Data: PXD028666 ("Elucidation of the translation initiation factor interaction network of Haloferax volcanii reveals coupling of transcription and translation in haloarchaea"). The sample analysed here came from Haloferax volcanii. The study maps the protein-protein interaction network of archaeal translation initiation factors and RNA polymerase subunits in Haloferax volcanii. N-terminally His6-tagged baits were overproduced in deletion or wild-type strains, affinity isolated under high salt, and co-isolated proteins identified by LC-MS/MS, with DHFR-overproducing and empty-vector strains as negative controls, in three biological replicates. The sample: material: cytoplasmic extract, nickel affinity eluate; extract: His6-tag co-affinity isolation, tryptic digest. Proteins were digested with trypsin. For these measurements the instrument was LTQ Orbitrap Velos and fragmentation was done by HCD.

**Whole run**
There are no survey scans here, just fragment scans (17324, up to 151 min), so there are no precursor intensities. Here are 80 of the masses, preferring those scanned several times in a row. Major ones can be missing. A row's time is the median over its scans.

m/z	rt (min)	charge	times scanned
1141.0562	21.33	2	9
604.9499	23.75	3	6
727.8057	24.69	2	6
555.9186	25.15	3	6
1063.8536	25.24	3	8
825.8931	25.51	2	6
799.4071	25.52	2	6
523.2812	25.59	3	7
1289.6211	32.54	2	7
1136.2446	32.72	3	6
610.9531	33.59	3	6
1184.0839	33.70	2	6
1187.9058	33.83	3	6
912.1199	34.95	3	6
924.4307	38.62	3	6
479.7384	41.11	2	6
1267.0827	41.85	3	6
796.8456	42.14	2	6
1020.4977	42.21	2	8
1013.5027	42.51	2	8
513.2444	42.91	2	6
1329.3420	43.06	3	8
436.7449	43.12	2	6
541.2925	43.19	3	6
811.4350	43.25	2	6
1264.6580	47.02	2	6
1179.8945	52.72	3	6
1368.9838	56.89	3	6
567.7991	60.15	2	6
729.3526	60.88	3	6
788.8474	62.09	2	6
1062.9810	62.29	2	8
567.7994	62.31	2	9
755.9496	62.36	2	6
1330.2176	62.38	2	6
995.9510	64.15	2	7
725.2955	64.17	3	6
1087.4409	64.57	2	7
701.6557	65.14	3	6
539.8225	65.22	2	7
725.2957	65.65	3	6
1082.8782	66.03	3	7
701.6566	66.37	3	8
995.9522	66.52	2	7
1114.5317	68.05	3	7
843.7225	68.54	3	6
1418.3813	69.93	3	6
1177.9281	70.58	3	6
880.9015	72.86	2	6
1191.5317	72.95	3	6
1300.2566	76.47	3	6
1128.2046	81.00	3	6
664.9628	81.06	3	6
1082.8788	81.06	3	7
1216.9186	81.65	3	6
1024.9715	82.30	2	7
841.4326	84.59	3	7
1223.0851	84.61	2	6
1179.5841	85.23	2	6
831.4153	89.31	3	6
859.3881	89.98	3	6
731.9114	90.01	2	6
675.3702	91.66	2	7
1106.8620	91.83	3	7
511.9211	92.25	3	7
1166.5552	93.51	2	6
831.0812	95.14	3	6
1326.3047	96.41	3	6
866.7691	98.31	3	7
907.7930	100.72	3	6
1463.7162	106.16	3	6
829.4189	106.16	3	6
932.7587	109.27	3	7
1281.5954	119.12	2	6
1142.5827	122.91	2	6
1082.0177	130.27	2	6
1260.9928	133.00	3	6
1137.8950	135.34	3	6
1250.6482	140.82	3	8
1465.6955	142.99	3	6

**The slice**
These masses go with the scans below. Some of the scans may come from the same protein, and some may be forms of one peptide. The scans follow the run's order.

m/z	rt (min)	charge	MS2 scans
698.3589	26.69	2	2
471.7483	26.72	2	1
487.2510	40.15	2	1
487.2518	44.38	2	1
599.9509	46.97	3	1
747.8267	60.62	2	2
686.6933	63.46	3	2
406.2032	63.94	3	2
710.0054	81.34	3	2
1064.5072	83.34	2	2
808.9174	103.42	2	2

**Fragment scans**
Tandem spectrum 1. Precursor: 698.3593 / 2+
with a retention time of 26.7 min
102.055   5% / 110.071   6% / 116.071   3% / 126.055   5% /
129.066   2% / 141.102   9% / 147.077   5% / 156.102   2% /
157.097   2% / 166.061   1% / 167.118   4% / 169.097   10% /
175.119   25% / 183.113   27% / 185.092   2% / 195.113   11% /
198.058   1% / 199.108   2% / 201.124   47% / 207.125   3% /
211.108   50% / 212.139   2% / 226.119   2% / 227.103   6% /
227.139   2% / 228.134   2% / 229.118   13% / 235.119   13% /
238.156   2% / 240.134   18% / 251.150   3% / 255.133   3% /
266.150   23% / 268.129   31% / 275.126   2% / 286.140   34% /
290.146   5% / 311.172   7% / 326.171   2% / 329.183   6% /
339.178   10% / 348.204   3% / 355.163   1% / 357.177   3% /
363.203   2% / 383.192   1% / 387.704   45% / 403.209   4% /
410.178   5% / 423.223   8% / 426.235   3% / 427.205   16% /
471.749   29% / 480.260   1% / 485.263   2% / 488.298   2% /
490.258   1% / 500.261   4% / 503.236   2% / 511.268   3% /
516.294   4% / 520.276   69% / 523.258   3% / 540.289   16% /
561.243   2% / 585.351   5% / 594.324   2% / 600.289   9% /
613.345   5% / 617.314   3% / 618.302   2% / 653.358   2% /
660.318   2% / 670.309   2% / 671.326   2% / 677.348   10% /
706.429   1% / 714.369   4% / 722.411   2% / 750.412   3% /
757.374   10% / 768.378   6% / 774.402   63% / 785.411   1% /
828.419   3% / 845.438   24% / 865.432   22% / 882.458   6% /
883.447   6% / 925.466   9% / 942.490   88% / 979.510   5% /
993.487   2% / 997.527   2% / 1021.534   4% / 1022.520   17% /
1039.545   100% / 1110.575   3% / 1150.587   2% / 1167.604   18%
Putative peptide: EVGAPPAPHLHDR - confident, 99%
Protein: Alpha/beta hydrolase family protein (JK351_09940, A0A8T5C0D8)
Ions assigned: y1 175.119, y2 290.146, y3 427.205, y4 540.289, y5 677.348, y6 774.402, y6^2 387.704, y7 845.438, y7^2 423.223, y8 942.490, y8^2 471.749, y9 1039.545, y9^2 520.276, y10 1110.575, y11 1167.604, b2 229.118, b3 286.140, b4 357.177, b10^2 485.263, y3-NH3 410.178, y4-NH3 523.258, y5-NH3 660.318, y6-NH3 757.374, y7-NH3 828.419, y8-NH3 925.466, y9-H2O 1021.534, y9-NH3 1022.520, y9-H2O^2 511.268, b2-H2O 211.108, b3-H2O 268.129, a1 102.055, a2 201.124, a4 329.183, int GA 129.066, int AP-CO 141.102, int VG 157.097, int PP-CO 167.118, int AP 169.097, int PP 195.113, int PH-CO 207.125, int GAP 226.119, int VGA 228.134, int PH 235.119, int HL 251.150, int APP 266.150, int PHL 348.204, int PPAP 363.203, int PAPH 403.209, int PPAPH 500.261, int HLHD 503.236, int PAPHL 516.294, int PHLHD 600.289, int PPAPHL 613.345, imm(H) 110.071

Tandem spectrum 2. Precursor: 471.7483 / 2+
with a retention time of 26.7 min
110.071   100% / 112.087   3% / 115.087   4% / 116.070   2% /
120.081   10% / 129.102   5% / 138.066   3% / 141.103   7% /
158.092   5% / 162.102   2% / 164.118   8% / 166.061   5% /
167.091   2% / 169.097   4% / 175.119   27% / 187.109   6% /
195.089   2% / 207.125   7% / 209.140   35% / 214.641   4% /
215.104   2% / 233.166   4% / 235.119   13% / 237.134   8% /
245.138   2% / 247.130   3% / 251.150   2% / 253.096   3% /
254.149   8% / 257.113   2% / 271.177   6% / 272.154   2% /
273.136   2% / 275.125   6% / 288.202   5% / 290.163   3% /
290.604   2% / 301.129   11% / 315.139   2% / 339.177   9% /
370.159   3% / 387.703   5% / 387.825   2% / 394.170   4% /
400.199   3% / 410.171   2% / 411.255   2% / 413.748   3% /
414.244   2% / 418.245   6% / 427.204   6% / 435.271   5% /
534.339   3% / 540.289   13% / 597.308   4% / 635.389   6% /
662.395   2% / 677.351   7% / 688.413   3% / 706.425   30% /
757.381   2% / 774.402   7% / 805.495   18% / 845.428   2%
Against scan 1, this peptide measures about 453.22 Da lighter. Recurring here: scan 1's y1, y3, y4, y5, y6 and y6^2.
Putative peptide: PAPHLHDR - confident, 99%
Protein: Alpha/beta hydrolase family protein (JK351_09940, A0A8T5C0D8)
Ions assigned: y1 175.119, y3 427.204, y4 540.289, y5 677.351, y5^2 339.177, y6 774.402, y6^2 387.703, b2 169.097, y1-NH3 158.092, y6-NH3 757.381, a2 141.103, int PH-CO 207.125, int PH 235.119, int HL 251.150, int HD 253.096, imm(H) 110.071, imm(R-NH3) 112.087

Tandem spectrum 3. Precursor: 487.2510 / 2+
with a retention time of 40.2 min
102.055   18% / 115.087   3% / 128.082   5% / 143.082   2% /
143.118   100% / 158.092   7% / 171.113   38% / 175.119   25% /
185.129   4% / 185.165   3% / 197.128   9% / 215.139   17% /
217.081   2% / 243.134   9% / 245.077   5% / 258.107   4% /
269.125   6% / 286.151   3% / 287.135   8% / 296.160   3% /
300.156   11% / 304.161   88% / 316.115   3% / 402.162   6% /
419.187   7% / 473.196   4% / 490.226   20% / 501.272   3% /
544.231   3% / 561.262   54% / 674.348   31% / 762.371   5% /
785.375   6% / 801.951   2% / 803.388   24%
Putative peptide: GLELAADER - confident, 99%
Protein: NAD-dependent epimerase/dehydratase family protein (JK351_11940, A0A8T5C4A5)
Ions assigned: y1 175.119, y2 304.161, y3 419.187, y4 490.226, y5 561.262, y6 674.348, y7 803.388, b2 171.113, b3 300.156, y1-NH3 158.092, y2-H2O 286.151, y2-NH3 287.135, y3-NH3 402.162, y4-NH3 473.196, y5-NH3 544.231, y7-H2O 785.375, a2 143.118, int AA-CO 115.087, int AA 143.082, int LA 185.129, int LE-CO 215.139, int DE-CO 217.081, int LE 243.134, int DE 245.077, int AAD 258.107, int ADE 316.115, imm(E) 102.055

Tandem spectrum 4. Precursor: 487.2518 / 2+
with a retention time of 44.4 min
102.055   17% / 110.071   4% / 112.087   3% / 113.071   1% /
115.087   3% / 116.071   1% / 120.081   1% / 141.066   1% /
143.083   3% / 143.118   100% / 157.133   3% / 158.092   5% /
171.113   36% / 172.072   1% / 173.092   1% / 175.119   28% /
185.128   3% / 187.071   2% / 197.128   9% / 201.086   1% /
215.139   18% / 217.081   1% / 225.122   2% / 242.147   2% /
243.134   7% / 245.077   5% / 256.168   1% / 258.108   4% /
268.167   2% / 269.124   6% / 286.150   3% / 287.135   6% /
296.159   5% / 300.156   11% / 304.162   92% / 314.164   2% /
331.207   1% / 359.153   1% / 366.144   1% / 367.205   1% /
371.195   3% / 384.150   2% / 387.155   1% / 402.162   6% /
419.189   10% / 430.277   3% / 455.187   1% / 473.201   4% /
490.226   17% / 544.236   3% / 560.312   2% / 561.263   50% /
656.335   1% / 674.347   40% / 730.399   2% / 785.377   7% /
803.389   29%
Same precursor as scan 3, but 4 min later. Shared peaks include that scan's b3, y1, y2, y3, y4, y5, y6 and y7.
Putative peptide: GLELAADER - confident, 99%
Protein: NAD-dependent epimerase/dehydratase family protein (JK351_11940, A0A8T5C4A5)
Ions assigned: y1 175.119, y2 304.162, y3 419.189, y4 490.226, y5 561.263, y6 674.347, y7 803.389, b2 171.113, b3 300.156, y1-NH3 158.092, y2-H2O 286.150, y2-NH3 287.135, y3-NH3 402.162, y4-NH3 473.201, y5-NH3 544.236, y6-H2O 656.335, y7-H2O 785.377, a2 143.118, int AA-CO 115.087, int AA 143.083, int LA-CO 157.133, int LA 185.128, int AD 187.071, int LE-CO 215.139, int DE-CO 217.081, int LE-H2O 225.122, int LE 243.134, int DE 245.077, int AAD 258.108, int LAAD 371.195, imm(E) 102.055, imm(R-NH3) 112.087

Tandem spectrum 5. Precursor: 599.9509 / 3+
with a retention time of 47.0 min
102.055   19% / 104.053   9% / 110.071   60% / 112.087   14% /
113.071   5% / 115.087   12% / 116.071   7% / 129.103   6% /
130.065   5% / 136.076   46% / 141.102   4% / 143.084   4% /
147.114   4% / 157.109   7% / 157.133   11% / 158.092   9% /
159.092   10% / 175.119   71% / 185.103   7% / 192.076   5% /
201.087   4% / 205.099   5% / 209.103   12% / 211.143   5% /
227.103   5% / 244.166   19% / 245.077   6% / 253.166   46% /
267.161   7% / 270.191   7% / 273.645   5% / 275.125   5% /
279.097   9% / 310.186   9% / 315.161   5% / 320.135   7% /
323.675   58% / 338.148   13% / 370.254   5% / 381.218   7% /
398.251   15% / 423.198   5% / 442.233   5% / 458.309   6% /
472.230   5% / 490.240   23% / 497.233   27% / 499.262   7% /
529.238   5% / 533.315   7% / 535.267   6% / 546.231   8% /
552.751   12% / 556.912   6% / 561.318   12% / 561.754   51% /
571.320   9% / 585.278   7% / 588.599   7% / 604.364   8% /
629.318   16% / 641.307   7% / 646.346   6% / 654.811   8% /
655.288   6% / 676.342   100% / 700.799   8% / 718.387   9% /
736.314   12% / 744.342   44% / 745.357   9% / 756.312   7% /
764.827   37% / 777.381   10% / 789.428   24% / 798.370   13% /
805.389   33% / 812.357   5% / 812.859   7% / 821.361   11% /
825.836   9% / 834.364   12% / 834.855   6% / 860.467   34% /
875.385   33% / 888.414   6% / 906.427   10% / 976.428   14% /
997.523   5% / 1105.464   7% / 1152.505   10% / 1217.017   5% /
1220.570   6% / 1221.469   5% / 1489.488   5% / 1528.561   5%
Putative peptide: LRGAYDETMDRWER - confident, 99%
Protein: Alpha/beta hydrolase family protein (JK351_09940, A0A8T5C0D8)
Ions assigned: y1 175.119, y3 490.240, y4 646.346, y4^2 323.675, y7^2 497.233, y8^2 561.754, y10^2 700.799, y11^2 736.314, y12^2 764.827, b2 270.191, b4 398.251, b5 561.318, b6 676.342, b7 805.389, b8 906.427, b10 1152.505, b11^2 654.811, b13^2 812.357, y1-H2O 157.109, y1-NH3 158.092, y3-H2O 472.230, y4-NH3 629.318, y4-NH3^2 315.161, y5-NH3 744.342, y6-NH3 875.385, y7-NH3 976.428, y8-NH3 1105.464, y8-H2O^2 552.751, y12-NH3^2 756.312, y13-NH3^2 834.364, b2-NH3 253.166, b3-NH3 310.186, b4-NH3 381.218, b8-H2O 888.414, a4 370.254, int DE 245.077, int YD 279.097, imm(E) 102.055, imm(M) 104.053, imm(R-NH3) 112.087, imm(Y) 136.076, imm(W) 159.092, b13^2 iso1 812.859

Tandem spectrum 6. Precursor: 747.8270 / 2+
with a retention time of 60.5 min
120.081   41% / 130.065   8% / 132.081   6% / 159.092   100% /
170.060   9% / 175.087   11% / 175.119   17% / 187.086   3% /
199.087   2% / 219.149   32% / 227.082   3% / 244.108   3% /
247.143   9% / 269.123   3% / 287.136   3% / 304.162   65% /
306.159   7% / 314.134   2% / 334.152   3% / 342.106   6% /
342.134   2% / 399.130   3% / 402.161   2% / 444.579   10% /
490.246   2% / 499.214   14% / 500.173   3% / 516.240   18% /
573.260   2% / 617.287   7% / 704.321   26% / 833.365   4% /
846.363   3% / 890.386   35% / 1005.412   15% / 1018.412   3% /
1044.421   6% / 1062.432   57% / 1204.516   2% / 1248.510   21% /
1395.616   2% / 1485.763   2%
Putative peptide: VFWGDGESTPDER - confident, 99%
Protein: Alpha/beta hydrolase family protein (JK351_09940, A0A8T5C0D8)
Ions assigned: y1 175.119, y2 304.162, y4 516.240, y5 617.287, y6 704.321, y7 833.365, y8 890.386, y9 1005.412, y10 1062.432, y11 1248.510, b2 247.143, b4 490.246, y2-NH3 287.136, y3-NH3 402.161, y4-NH3 499.214, y10-H2O 1044.421, a2 219.149, int WG 244.108, int FW-CO 306.159, int TPD 314.134, int FW 334.152, imm(F) 120.081, imm(W) 159.092

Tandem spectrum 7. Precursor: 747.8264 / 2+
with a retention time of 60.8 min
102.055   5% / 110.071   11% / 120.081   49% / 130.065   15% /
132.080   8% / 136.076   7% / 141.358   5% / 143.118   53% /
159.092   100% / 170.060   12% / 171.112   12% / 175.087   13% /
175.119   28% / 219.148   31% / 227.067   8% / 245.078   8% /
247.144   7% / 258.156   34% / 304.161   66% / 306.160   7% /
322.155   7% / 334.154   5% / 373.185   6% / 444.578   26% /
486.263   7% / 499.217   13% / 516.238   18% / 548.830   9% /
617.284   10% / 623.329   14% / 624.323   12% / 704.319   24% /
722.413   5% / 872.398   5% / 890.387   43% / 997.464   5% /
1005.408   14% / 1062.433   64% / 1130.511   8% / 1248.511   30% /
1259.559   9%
The same precursor as scan 6 and at about the same time. Shared peaks include that scan's y2, y4, y5, y6, y8, y9, y10 and y11.
Putative peptide: VFWGDGESTPDER - confident, 99%
Protein: Alpha/beta hydrolase family protein (JK351_09940, A0A8T5C0D8)
Ions assigned: y1 175.119, y2 304.161, y4 516.238, y5 617.284, y6 704.319, y8 890.387, y9 1005.408, y10 1062.433, y11 1248.511, b2 247.144, y4-NH3 499.217, a2 219.148, int DE-H2O 227.067, int DE 245.078, int FW-CO 306.160, int FW 334.154, imm(E) 102.055, imm(F) 120.081, imm(W) 159.092

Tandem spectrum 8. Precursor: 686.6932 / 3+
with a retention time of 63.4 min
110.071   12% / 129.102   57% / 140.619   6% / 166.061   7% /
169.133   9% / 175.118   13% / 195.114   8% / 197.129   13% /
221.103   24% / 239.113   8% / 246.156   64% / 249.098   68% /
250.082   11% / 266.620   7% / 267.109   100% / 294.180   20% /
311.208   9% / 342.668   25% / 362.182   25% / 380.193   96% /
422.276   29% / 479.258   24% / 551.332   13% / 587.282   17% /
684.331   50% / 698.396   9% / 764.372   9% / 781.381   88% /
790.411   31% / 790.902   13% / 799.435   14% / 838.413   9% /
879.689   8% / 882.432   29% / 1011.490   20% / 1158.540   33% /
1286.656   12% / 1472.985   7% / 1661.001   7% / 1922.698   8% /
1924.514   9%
Putative peptide: EHLVPPVKFETPPPEDAR - confident, 99%
Protein: Alpha/beta hydrolase family protein (JK351_09940, A0A8T5C0D8)
Ions assigned: y1 175.118, y2 246.156, y5 587.282, y6 684.331, y6^2 342.668, y7 781.381, y8 882.432, y9 1011.490, y10 1158.540, y11 1286.656, y14^2 790.411, b2 267.109, b3 380.193, b4 479.258, b2-H2O 249.098, b3-H2O 362.182, a2 239.113, int VP-CO 169.133, int PP 195.114, int VP 197.129, int VPP 294.180, int PPVK 422.276, imm(H) 110.071

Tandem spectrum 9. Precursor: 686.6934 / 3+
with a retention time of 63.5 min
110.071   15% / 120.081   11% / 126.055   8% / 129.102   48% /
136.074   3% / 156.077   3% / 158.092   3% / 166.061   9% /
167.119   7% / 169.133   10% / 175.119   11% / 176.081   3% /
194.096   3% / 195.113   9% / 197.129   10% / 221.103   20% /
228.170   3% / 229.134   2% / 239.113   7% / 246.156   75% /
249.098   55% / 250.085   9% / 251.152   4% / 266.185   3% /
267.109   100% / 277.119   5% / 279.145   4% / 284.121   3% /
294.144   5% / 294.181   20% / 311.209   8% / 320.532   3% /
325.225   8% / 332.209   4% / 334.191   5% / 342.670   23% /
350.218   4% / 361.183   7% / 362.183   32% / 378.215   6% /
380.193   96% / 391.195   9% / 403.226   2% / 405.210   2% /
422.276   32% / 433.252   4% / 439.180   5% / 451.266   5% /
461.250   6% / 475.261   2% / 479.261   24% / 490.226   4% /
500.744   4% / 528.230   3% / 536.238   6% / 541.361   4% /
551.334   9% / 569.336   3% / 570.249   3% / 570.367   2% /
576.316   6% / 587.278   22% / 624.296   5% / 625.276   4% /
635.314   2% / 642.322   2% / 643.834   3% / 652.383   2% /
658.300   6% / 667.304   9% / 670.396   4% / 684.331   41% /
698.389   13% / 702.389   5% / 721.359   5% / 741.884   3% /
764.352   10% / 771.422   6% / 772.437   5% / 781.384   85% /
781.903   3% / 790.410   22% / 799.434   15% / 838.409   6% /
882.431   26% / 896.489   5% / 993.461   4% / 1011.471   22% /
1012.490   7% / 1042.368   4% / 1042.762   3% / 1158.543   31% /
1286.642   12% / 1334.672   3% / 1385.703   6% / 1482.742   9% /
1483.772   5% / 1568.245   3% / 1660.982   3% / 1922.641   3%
Same precursor as scan 8 and at about the same time. Recurring here: that scan's y6, y6^2, y7, y8, y9, y10, y11 and y14^2.
Putative peptide: EHLVPPVKFETPPPEDAR - confident, 99%
Protein: Alpha/beta hydrolase family protein (JK351_09940, A0A8T5C0D8)
Ions assigned: y1 175.119, y2 246.156, y3 361.183, y4 490.226, y5 587.278, y5^2 294.144, y6 684.331, y6^2 342.670, y7 781.384, y7^2 391.195, y8 882.431, y9 1011.471, y10 1158.543, y11 1286.642, y12 1385.703, y13^2 741.884, y14^2 790.410, y16^2 896.489, b2 267.109, b3 380.193, b4 479.261, b5 576.316, b7 772.437, y1-NH3 158.092, y5-NH3 570.249, y6-NH3 667.304, y7-NH3 764.352, y9-H2O 993.461, y11-NH3^2 635.314, y14-NH3^2 781.903, b2-H2O 249.098, b3-H2O 362.183, b4-H2O 461.250, a2 239.113, a4 451.266, int PP-CO 167.119, int VP-CO 169.133, int PP 195.113, int VP 197.129, int VK 228.170, int HL 251.152, int FE 277.119, int VPP 294.181, int PVK 325.225, int HLV 350.218, int PPVK 422.276, int PPED 439.180, int PPPED 536.238, int PPVKFE 698.389, imm(H) 110.071, imm(F) 120.081

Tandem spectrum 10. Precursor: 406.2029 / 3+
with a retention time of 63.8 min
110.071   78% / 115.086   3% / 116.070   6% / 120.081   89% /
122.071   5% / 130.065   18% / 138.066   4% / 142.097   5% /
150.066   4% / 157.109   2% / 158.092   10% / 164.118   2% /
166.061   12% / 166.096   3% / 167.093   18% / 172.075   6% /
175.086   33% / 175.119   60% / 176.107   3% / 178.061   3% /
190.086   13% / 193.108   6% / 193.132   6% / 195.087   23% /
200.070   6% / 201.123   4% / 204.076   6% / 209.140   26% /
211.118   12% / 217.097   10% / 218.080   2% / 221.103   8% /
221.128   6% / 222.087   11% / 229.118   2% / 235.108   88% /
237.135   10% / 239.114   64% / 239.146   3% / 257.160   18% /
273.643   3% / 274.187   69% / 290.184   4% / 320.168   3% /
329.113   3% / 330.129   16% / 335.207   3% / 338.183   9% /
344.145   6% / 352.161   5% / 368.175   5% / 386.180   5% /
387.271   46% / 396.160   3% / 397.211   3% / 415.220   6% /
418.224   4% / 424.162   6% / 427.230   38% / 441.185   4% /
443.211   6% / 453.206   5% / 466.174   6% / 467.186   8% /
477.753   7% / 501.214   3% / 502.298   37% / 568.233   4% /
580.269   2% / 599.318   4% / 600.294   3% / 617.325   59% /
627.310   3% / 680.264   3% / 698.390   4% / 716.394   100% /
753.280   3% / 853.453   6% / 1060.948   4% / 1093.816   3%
Putative peptide: DFTHVDDIVR - confident, 99%
Protein: NAD-dependent epimerase/dehydratase family protein (JK351_11940, A0A8T5C4A5)
Ions assigned: y1 175.119, y2 274.187, y3 387.271, y4 502.298, y5 617.325, y6 716.394, y7 853.453, y7^2 427.230, y8^2 477.753, b4 501.214, y1-H2O 157.109, y1-NH3 158.092, y2-NH3 257.160, y5-H2O 599.318, y5-NH3 600.294, y6-H2O 698.390, y7-H2O^2 418.224, a2 235.108, int DI-CO 201.123, int HV-CO 209.140, int TH-CO 211.118, int TH-H2O 221.103, int DI 229.118, int HV 237.135, int TH 239.114, int VDD 330.129, int THV 338.183, int DDI 344.145, int HVD 352.161, int FTH-H2O 368.175, int FTH 386.180, int VDDI 443.211, int THVD 453.206, int HVDD 467.186, imm(H) 110.071, imm(F) 120.081

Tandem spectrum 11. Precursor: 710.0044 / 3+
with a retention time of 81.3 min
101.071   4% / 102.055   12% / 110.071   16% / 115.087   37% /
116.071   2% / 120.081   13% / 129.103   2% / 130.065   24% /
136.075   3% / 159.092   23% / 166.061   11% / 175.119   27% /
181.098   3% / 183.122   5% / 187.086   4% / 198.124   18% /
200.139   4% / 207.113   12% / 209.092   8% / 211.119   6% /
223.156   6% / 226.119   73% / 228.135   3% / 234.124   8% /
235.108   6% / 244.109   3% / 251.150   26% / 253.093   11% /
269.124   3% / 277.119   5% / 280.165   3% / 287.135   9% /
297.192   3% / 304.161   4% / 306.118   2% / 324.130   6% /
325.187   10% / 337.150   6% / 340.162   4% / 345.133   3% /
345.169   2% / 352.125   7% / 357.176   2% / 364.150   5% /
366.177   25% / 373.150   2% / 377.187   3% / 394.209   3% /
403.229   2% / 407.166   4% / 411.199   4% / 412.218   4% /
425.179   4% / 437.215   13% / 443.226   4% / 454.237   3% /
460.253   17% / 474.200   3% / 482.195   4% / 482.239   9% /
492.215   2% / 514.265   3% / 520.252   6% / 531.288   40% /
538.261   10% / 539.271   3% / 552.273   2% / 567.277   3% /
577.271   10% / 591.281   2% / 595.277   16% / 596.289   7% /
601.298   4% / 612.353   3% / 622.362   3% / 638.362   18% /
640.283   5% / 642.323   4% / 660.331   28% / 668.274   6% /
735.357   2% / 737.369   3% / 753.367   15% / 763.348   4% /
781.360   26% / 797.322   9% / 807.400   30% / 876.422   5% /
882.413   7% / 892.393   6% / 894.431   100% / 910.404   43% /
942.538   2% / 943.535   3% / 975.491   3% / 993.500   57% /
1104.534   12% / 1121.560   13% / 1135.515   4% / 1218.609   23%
Putative peptide: IHDATGWEPQVSFEAGVER - probable, 90%
Protein: NAD-dependent epimerase/dehydratase family protein (JK351_11940, A0A8T5C4A5)
Ions assigned: y1 175.119, y2 304.161, y3 403.229, y4 460.253, y5 531.288, y6 660.331, y7 807.400, y8 894.431, y9 993.500, y10 1121.560, y11 1218.609, b2 251.150, b3 366.177, b4 437.215, b5 538.261, b7 781.360, b8 910.404, b10 1135.515, y2-NH3 287.135, y4-NH3 443.226, y5-NH3 514.265, y6-H2O 642.323, y8-H2O 876.422, y9-H2O 975.491, y10-NH3 1104.534, y10-H2O^2 552.273, y11-NH3^2 601.298, b5-H2O 520.252, b6-H2O 577.271, b7-H2O 763.348, b8-H2O 892.393, a2 223.156, a7 753.367, a8 882.413, int PQ-CO 198.124, int QV-CO 200.139, int SF-CO 207.113, int PQ 226.119, int QV 228.135, int SF 235.108, int GW 244.109, int HD 253.093, int FE 277.119, int HDA 324.130, int PQV 325.187, int EAGV 357.176, int SFE 364.150, int GWE 373.150, int PQVS 412.218, int HDAT 425.179, int TGWE 474.200, imm(Q) 101.071, imm(E) 102.055, imm(H) 110.071, imm(F) 120.081, imm(W) 159.092

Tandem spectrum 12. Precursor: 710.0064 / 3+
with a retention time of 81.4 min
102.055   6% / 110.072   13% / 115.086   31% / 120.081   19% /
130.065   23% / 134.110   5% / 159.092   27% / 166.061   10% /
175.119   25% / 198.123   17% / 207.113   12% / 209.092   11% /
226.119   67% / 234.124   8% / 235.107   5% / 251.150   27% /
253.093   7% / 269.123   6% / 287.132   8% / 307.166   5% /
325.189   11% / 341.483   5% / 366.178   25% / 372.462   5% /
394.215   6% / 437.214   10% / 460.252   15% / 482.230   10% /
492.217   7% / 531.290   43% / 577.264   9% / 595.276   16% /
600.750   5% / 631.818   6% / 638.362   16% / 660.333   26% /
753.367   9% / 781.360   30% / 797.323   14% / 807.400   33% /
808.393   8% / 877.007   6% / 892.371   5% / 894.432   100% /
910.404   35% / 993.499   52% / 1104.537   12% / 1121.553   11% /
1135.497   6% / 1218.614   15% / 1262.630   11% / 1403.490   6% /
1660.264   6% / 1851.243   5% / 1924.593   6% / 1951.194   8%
The same precursor as scan 11 and at about the same time. Recurring here: that scan's y4, y5, y6, y7, y8, y9, y10 and y11.
Putative peptide: IHDATGWEPQVSFEAGVER - confident, 99%
Protein: NAD-dependent epimerase/dehydratase family protein (JK351_11940, A0A8T5C4A5)
Ions assigned: y1 175.119, y4 460.252, y5 531.290, y6 660.333, y7 807.400, y8 894.432, y9 993.499, y10 1121.553, y11 1218.614, b2 251.150, b3 366.178, b4 437.214, b7 781.360, b8 910.404, y2-NH3 287.132, y10-NH3 1104.537, a7 753.367, int PQ-CO 198.123, int SF-CO 207.113, int PQ 226.119, int SF 235.107, int HD 253.093, int PQV 325.189, imm(E) 102.055, imm(H) 110.072, imm(F) 120.081, imm(W) 159.092

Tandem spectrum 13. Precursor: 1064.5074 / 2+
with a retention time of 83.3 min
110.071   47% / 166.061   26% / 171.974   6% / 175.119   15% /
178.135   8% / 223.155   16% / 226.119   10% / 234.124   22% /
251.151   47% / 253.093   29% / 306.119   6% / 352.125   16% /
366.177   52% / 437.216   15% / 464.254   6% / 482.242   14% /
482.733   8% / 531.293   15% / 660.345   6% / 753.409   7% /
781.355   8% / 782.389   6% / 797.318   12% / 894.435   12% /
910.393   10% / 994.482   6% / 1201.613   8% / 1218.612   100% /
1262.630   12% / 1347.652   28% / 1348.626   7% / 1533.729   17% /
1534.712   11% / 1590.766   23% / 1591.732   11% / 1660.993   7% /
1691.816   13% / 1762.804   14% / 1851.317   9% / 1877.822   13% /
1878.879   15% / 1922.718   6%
The same neutral mass as scan 12, at another charge, but 2 min later. The peaks in common include scan 12's b3, b4, b7, b8, y1, y5, y8 and y11.
Putative peptide: IHDATGWEPQVSFEAGVER - confident, 99%
Protein: NAD-dependent epimerase/dehydratase family protein (JK351_11940, A0A8T5C4A5)
Ions assigned: y1 175.119, y5 531.293, y8 894.435, y11 1218.612, y12 1347.652, y13 1533.729, y14 1590.766, y15 1691.816, b2 251.151, b3 366.177, b4 437.216, b7 781.355, b8 910.393, a2 223.155, int PQ 226.119, int HD 253.093, imm(H) 110.071

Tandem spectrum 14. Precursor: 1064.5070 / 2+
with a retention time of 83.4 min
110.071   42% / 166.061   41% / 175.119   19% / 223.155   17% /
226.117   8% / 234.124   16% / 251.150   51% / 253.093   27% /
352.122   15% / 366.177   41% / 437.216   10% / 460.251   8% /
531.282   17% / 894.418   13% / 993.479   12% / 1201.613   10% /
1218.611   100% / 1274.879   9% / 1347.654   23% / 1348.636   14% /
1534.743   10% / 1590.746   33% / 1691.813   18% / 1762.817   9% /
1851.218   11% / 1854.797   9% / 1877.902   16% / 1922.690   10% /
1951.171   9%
The same precursor as scan 13 and at about the same time. Shared peaks include scan 13's b4, y1, y5, y8, y11, y12, y14 and y15.
Putative peptide: IHDATGWEPQVSFEAGVER - confident, 99%
Protein: NAD-dependent epimerase/dehydratase family protein (JK351_11940, A0A8T5C4A5)
Ions assigned: y1 175.119, y4 460.251, y5 531.282, y8 894.418, y11 1218.611, y12 1347.654, y14 1590.746, y15 1691.813, y16 1762.817, y17 1877.902, b2 251.150, b3 366.177, b4 437.216, a2 223.155, int PQ 226.117, int HD 253.093, imm(H) 110.071

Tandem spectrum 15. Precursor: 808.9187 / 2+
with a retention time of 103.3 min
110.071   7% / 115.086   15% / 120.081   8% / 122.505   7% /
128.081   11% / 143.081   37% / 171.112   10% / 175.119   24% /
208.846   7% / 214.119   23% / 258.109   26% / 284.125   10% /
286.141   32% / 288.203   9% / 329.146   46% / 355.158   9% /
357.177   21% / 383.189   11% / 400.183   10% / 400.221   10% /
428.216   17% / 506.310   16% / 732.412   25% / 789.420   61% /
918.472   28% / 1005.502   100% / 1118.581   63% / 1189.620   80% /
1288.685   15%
Putative peptide: AAADVAISEGPEAFLR - possible, 50% or AAADVALSEGPEAFLR - possible, 50%
Protein: Alpha/beta hydrolase family protein (JK351_09940, A0A8T5C0D8)
Ions assigned under the best match: y1 175.119, y2 288.203, y4 506.310, y6 732.412, y7 789.420, y8 918.472, y9 1005.502, y10 1118.581, y11 1189.620, y12 1288.685, b2 143.081, b3 214.119, b4 329.146, b5 428.216, a2 115.086, a5 400.221, int VA 171.112, int AAD 258.109, int EGP 284.125, int ADV 286.141, int AADV 357.177, imm(F) 120.081

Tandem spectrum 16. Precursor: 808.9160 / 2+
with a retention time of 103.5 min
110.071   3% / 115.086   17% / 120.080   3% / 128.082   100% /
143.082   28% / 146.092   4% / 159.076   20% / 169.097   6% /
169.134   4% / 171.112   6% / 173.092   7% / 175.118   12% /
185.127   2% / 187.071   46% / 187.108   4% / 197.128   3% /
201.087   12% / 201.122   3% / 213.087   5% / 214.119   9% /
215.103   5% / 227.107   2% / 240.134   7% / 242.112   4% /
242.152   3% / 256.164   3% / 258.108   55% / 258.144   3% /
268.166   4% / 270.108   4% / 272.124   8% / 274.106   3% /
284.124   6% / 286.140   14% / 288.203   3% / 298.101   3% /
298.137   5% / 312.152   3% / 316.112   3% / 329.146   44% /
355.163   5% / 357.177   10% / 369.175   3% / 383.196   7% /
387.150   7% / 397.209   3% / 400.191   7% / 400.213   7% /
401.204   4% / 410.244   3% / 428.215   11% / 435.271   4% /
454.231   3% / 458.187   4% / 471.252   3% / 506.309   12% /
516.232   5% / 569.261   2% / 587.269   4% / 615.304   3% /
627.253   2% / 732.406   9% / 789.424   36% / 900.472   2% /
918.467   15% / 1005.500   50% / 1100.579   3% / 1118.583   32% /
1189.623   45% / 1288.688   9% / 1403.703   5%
Putative peptide: AAADVAISEGPEAFLR - possible, 50% or AAADVALSEGPEAFLR - possible, 50%
Protein: Alpha/beta hydrolase family protein (JK351_09940, A0A8T5C0D8)
Ions assigned under the best match: y1 175.118, y2 288.203, y3 435.271, y4 506.309, y6 732.406, y7 789.424, y8 918.467, y9 1005.500, y10 1118.583, y11 1189.623, y12 1288.688, b2 143.082, b3 214.119, b4 329.146, b5 428.215, y10-H2O 1100.579, a2 115.086, int AD-CO 159.076, int VA 171.112, int EA-CO 173.092, int AI 185.127, int AD 187.071, int DV-CO 187.108, int EA 201.087, int IS 201.122, int DV 215.103, int AAD 258.108, int SEG 274.106, int EGP 284.124, int ADV 286.140, int PEA 298.137, int GPEA 355.163, int AADV 357.177, int AISE 401.204, imm(F) 120.080

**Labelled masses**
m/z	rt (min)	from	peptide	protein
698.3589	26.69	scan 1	EVGAPPAPHLHDR	Alpha/beta hydrolase family protein (A0A8T5C0D8)
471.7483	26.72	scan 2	PAPHLHDR	Alpha/beta hydrolase family protein (A0A8T5C0D8)
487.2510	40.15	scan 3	GLELAADER	NAD-dependent epimerase/dehydratase family protein (A0A8T5C4A5)
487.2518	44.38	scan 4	GLELAADER	NAD-dependent epimerase/dehydratase family protein (A0A8T5C4A5)
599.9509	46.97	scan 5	LRGAYDETMDRWER	Alpha/beta hydrolase family protein (A0A8T5C0D8)
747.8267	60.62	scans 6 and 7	VFWGDGESTPDER	Alpha/beta hydrolase family protein (A0A8T5C0D8)
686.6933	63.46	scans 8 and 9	EHLVPPVKFETPPPEDAR	Alpha/beta hydrolase family protein (A0A8T5C0D8)
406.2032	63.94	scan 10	DFTHVDDIVR	NAD-dependent epimerase/dehydratase family protein (A0A8T5C4A5)
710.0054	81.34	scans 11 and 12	IHDATGWEPQVSFEAGVER	NAD-dependent epimerase/dehydratase family protein (A0A8T5C4A5)
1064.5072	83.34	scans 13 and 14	IHDATGWEPQVSFEAGVER	NAD-dependent epimerase/dehydratase family protein (A0A8T5C4A5)
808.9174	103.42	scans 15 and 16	AAADVAISEGPEAFLR (I or L uncertain)	Alpha/beta hydrolase family protein (A0A8T5C0D8)

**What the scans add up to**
- Scans 1, 2, 5, 6, 7, 8, 9, 15 and 16: 6 peptides of Alpha/beta hydrolase family protein (JK351_09940, A0A8T5C0D8). These scans cover residues 45-73, 84-110 and 137-154 of its 485 residues.
- Scans 3, 4, 10, 11, 12, 13 and 14: 3 peptides of NAD-dependent epimerase/dehydratase family protein (JK351_11940, A0A8T5C4A5). These scans cover residues 209-227 and 280-298 of its 306 residues.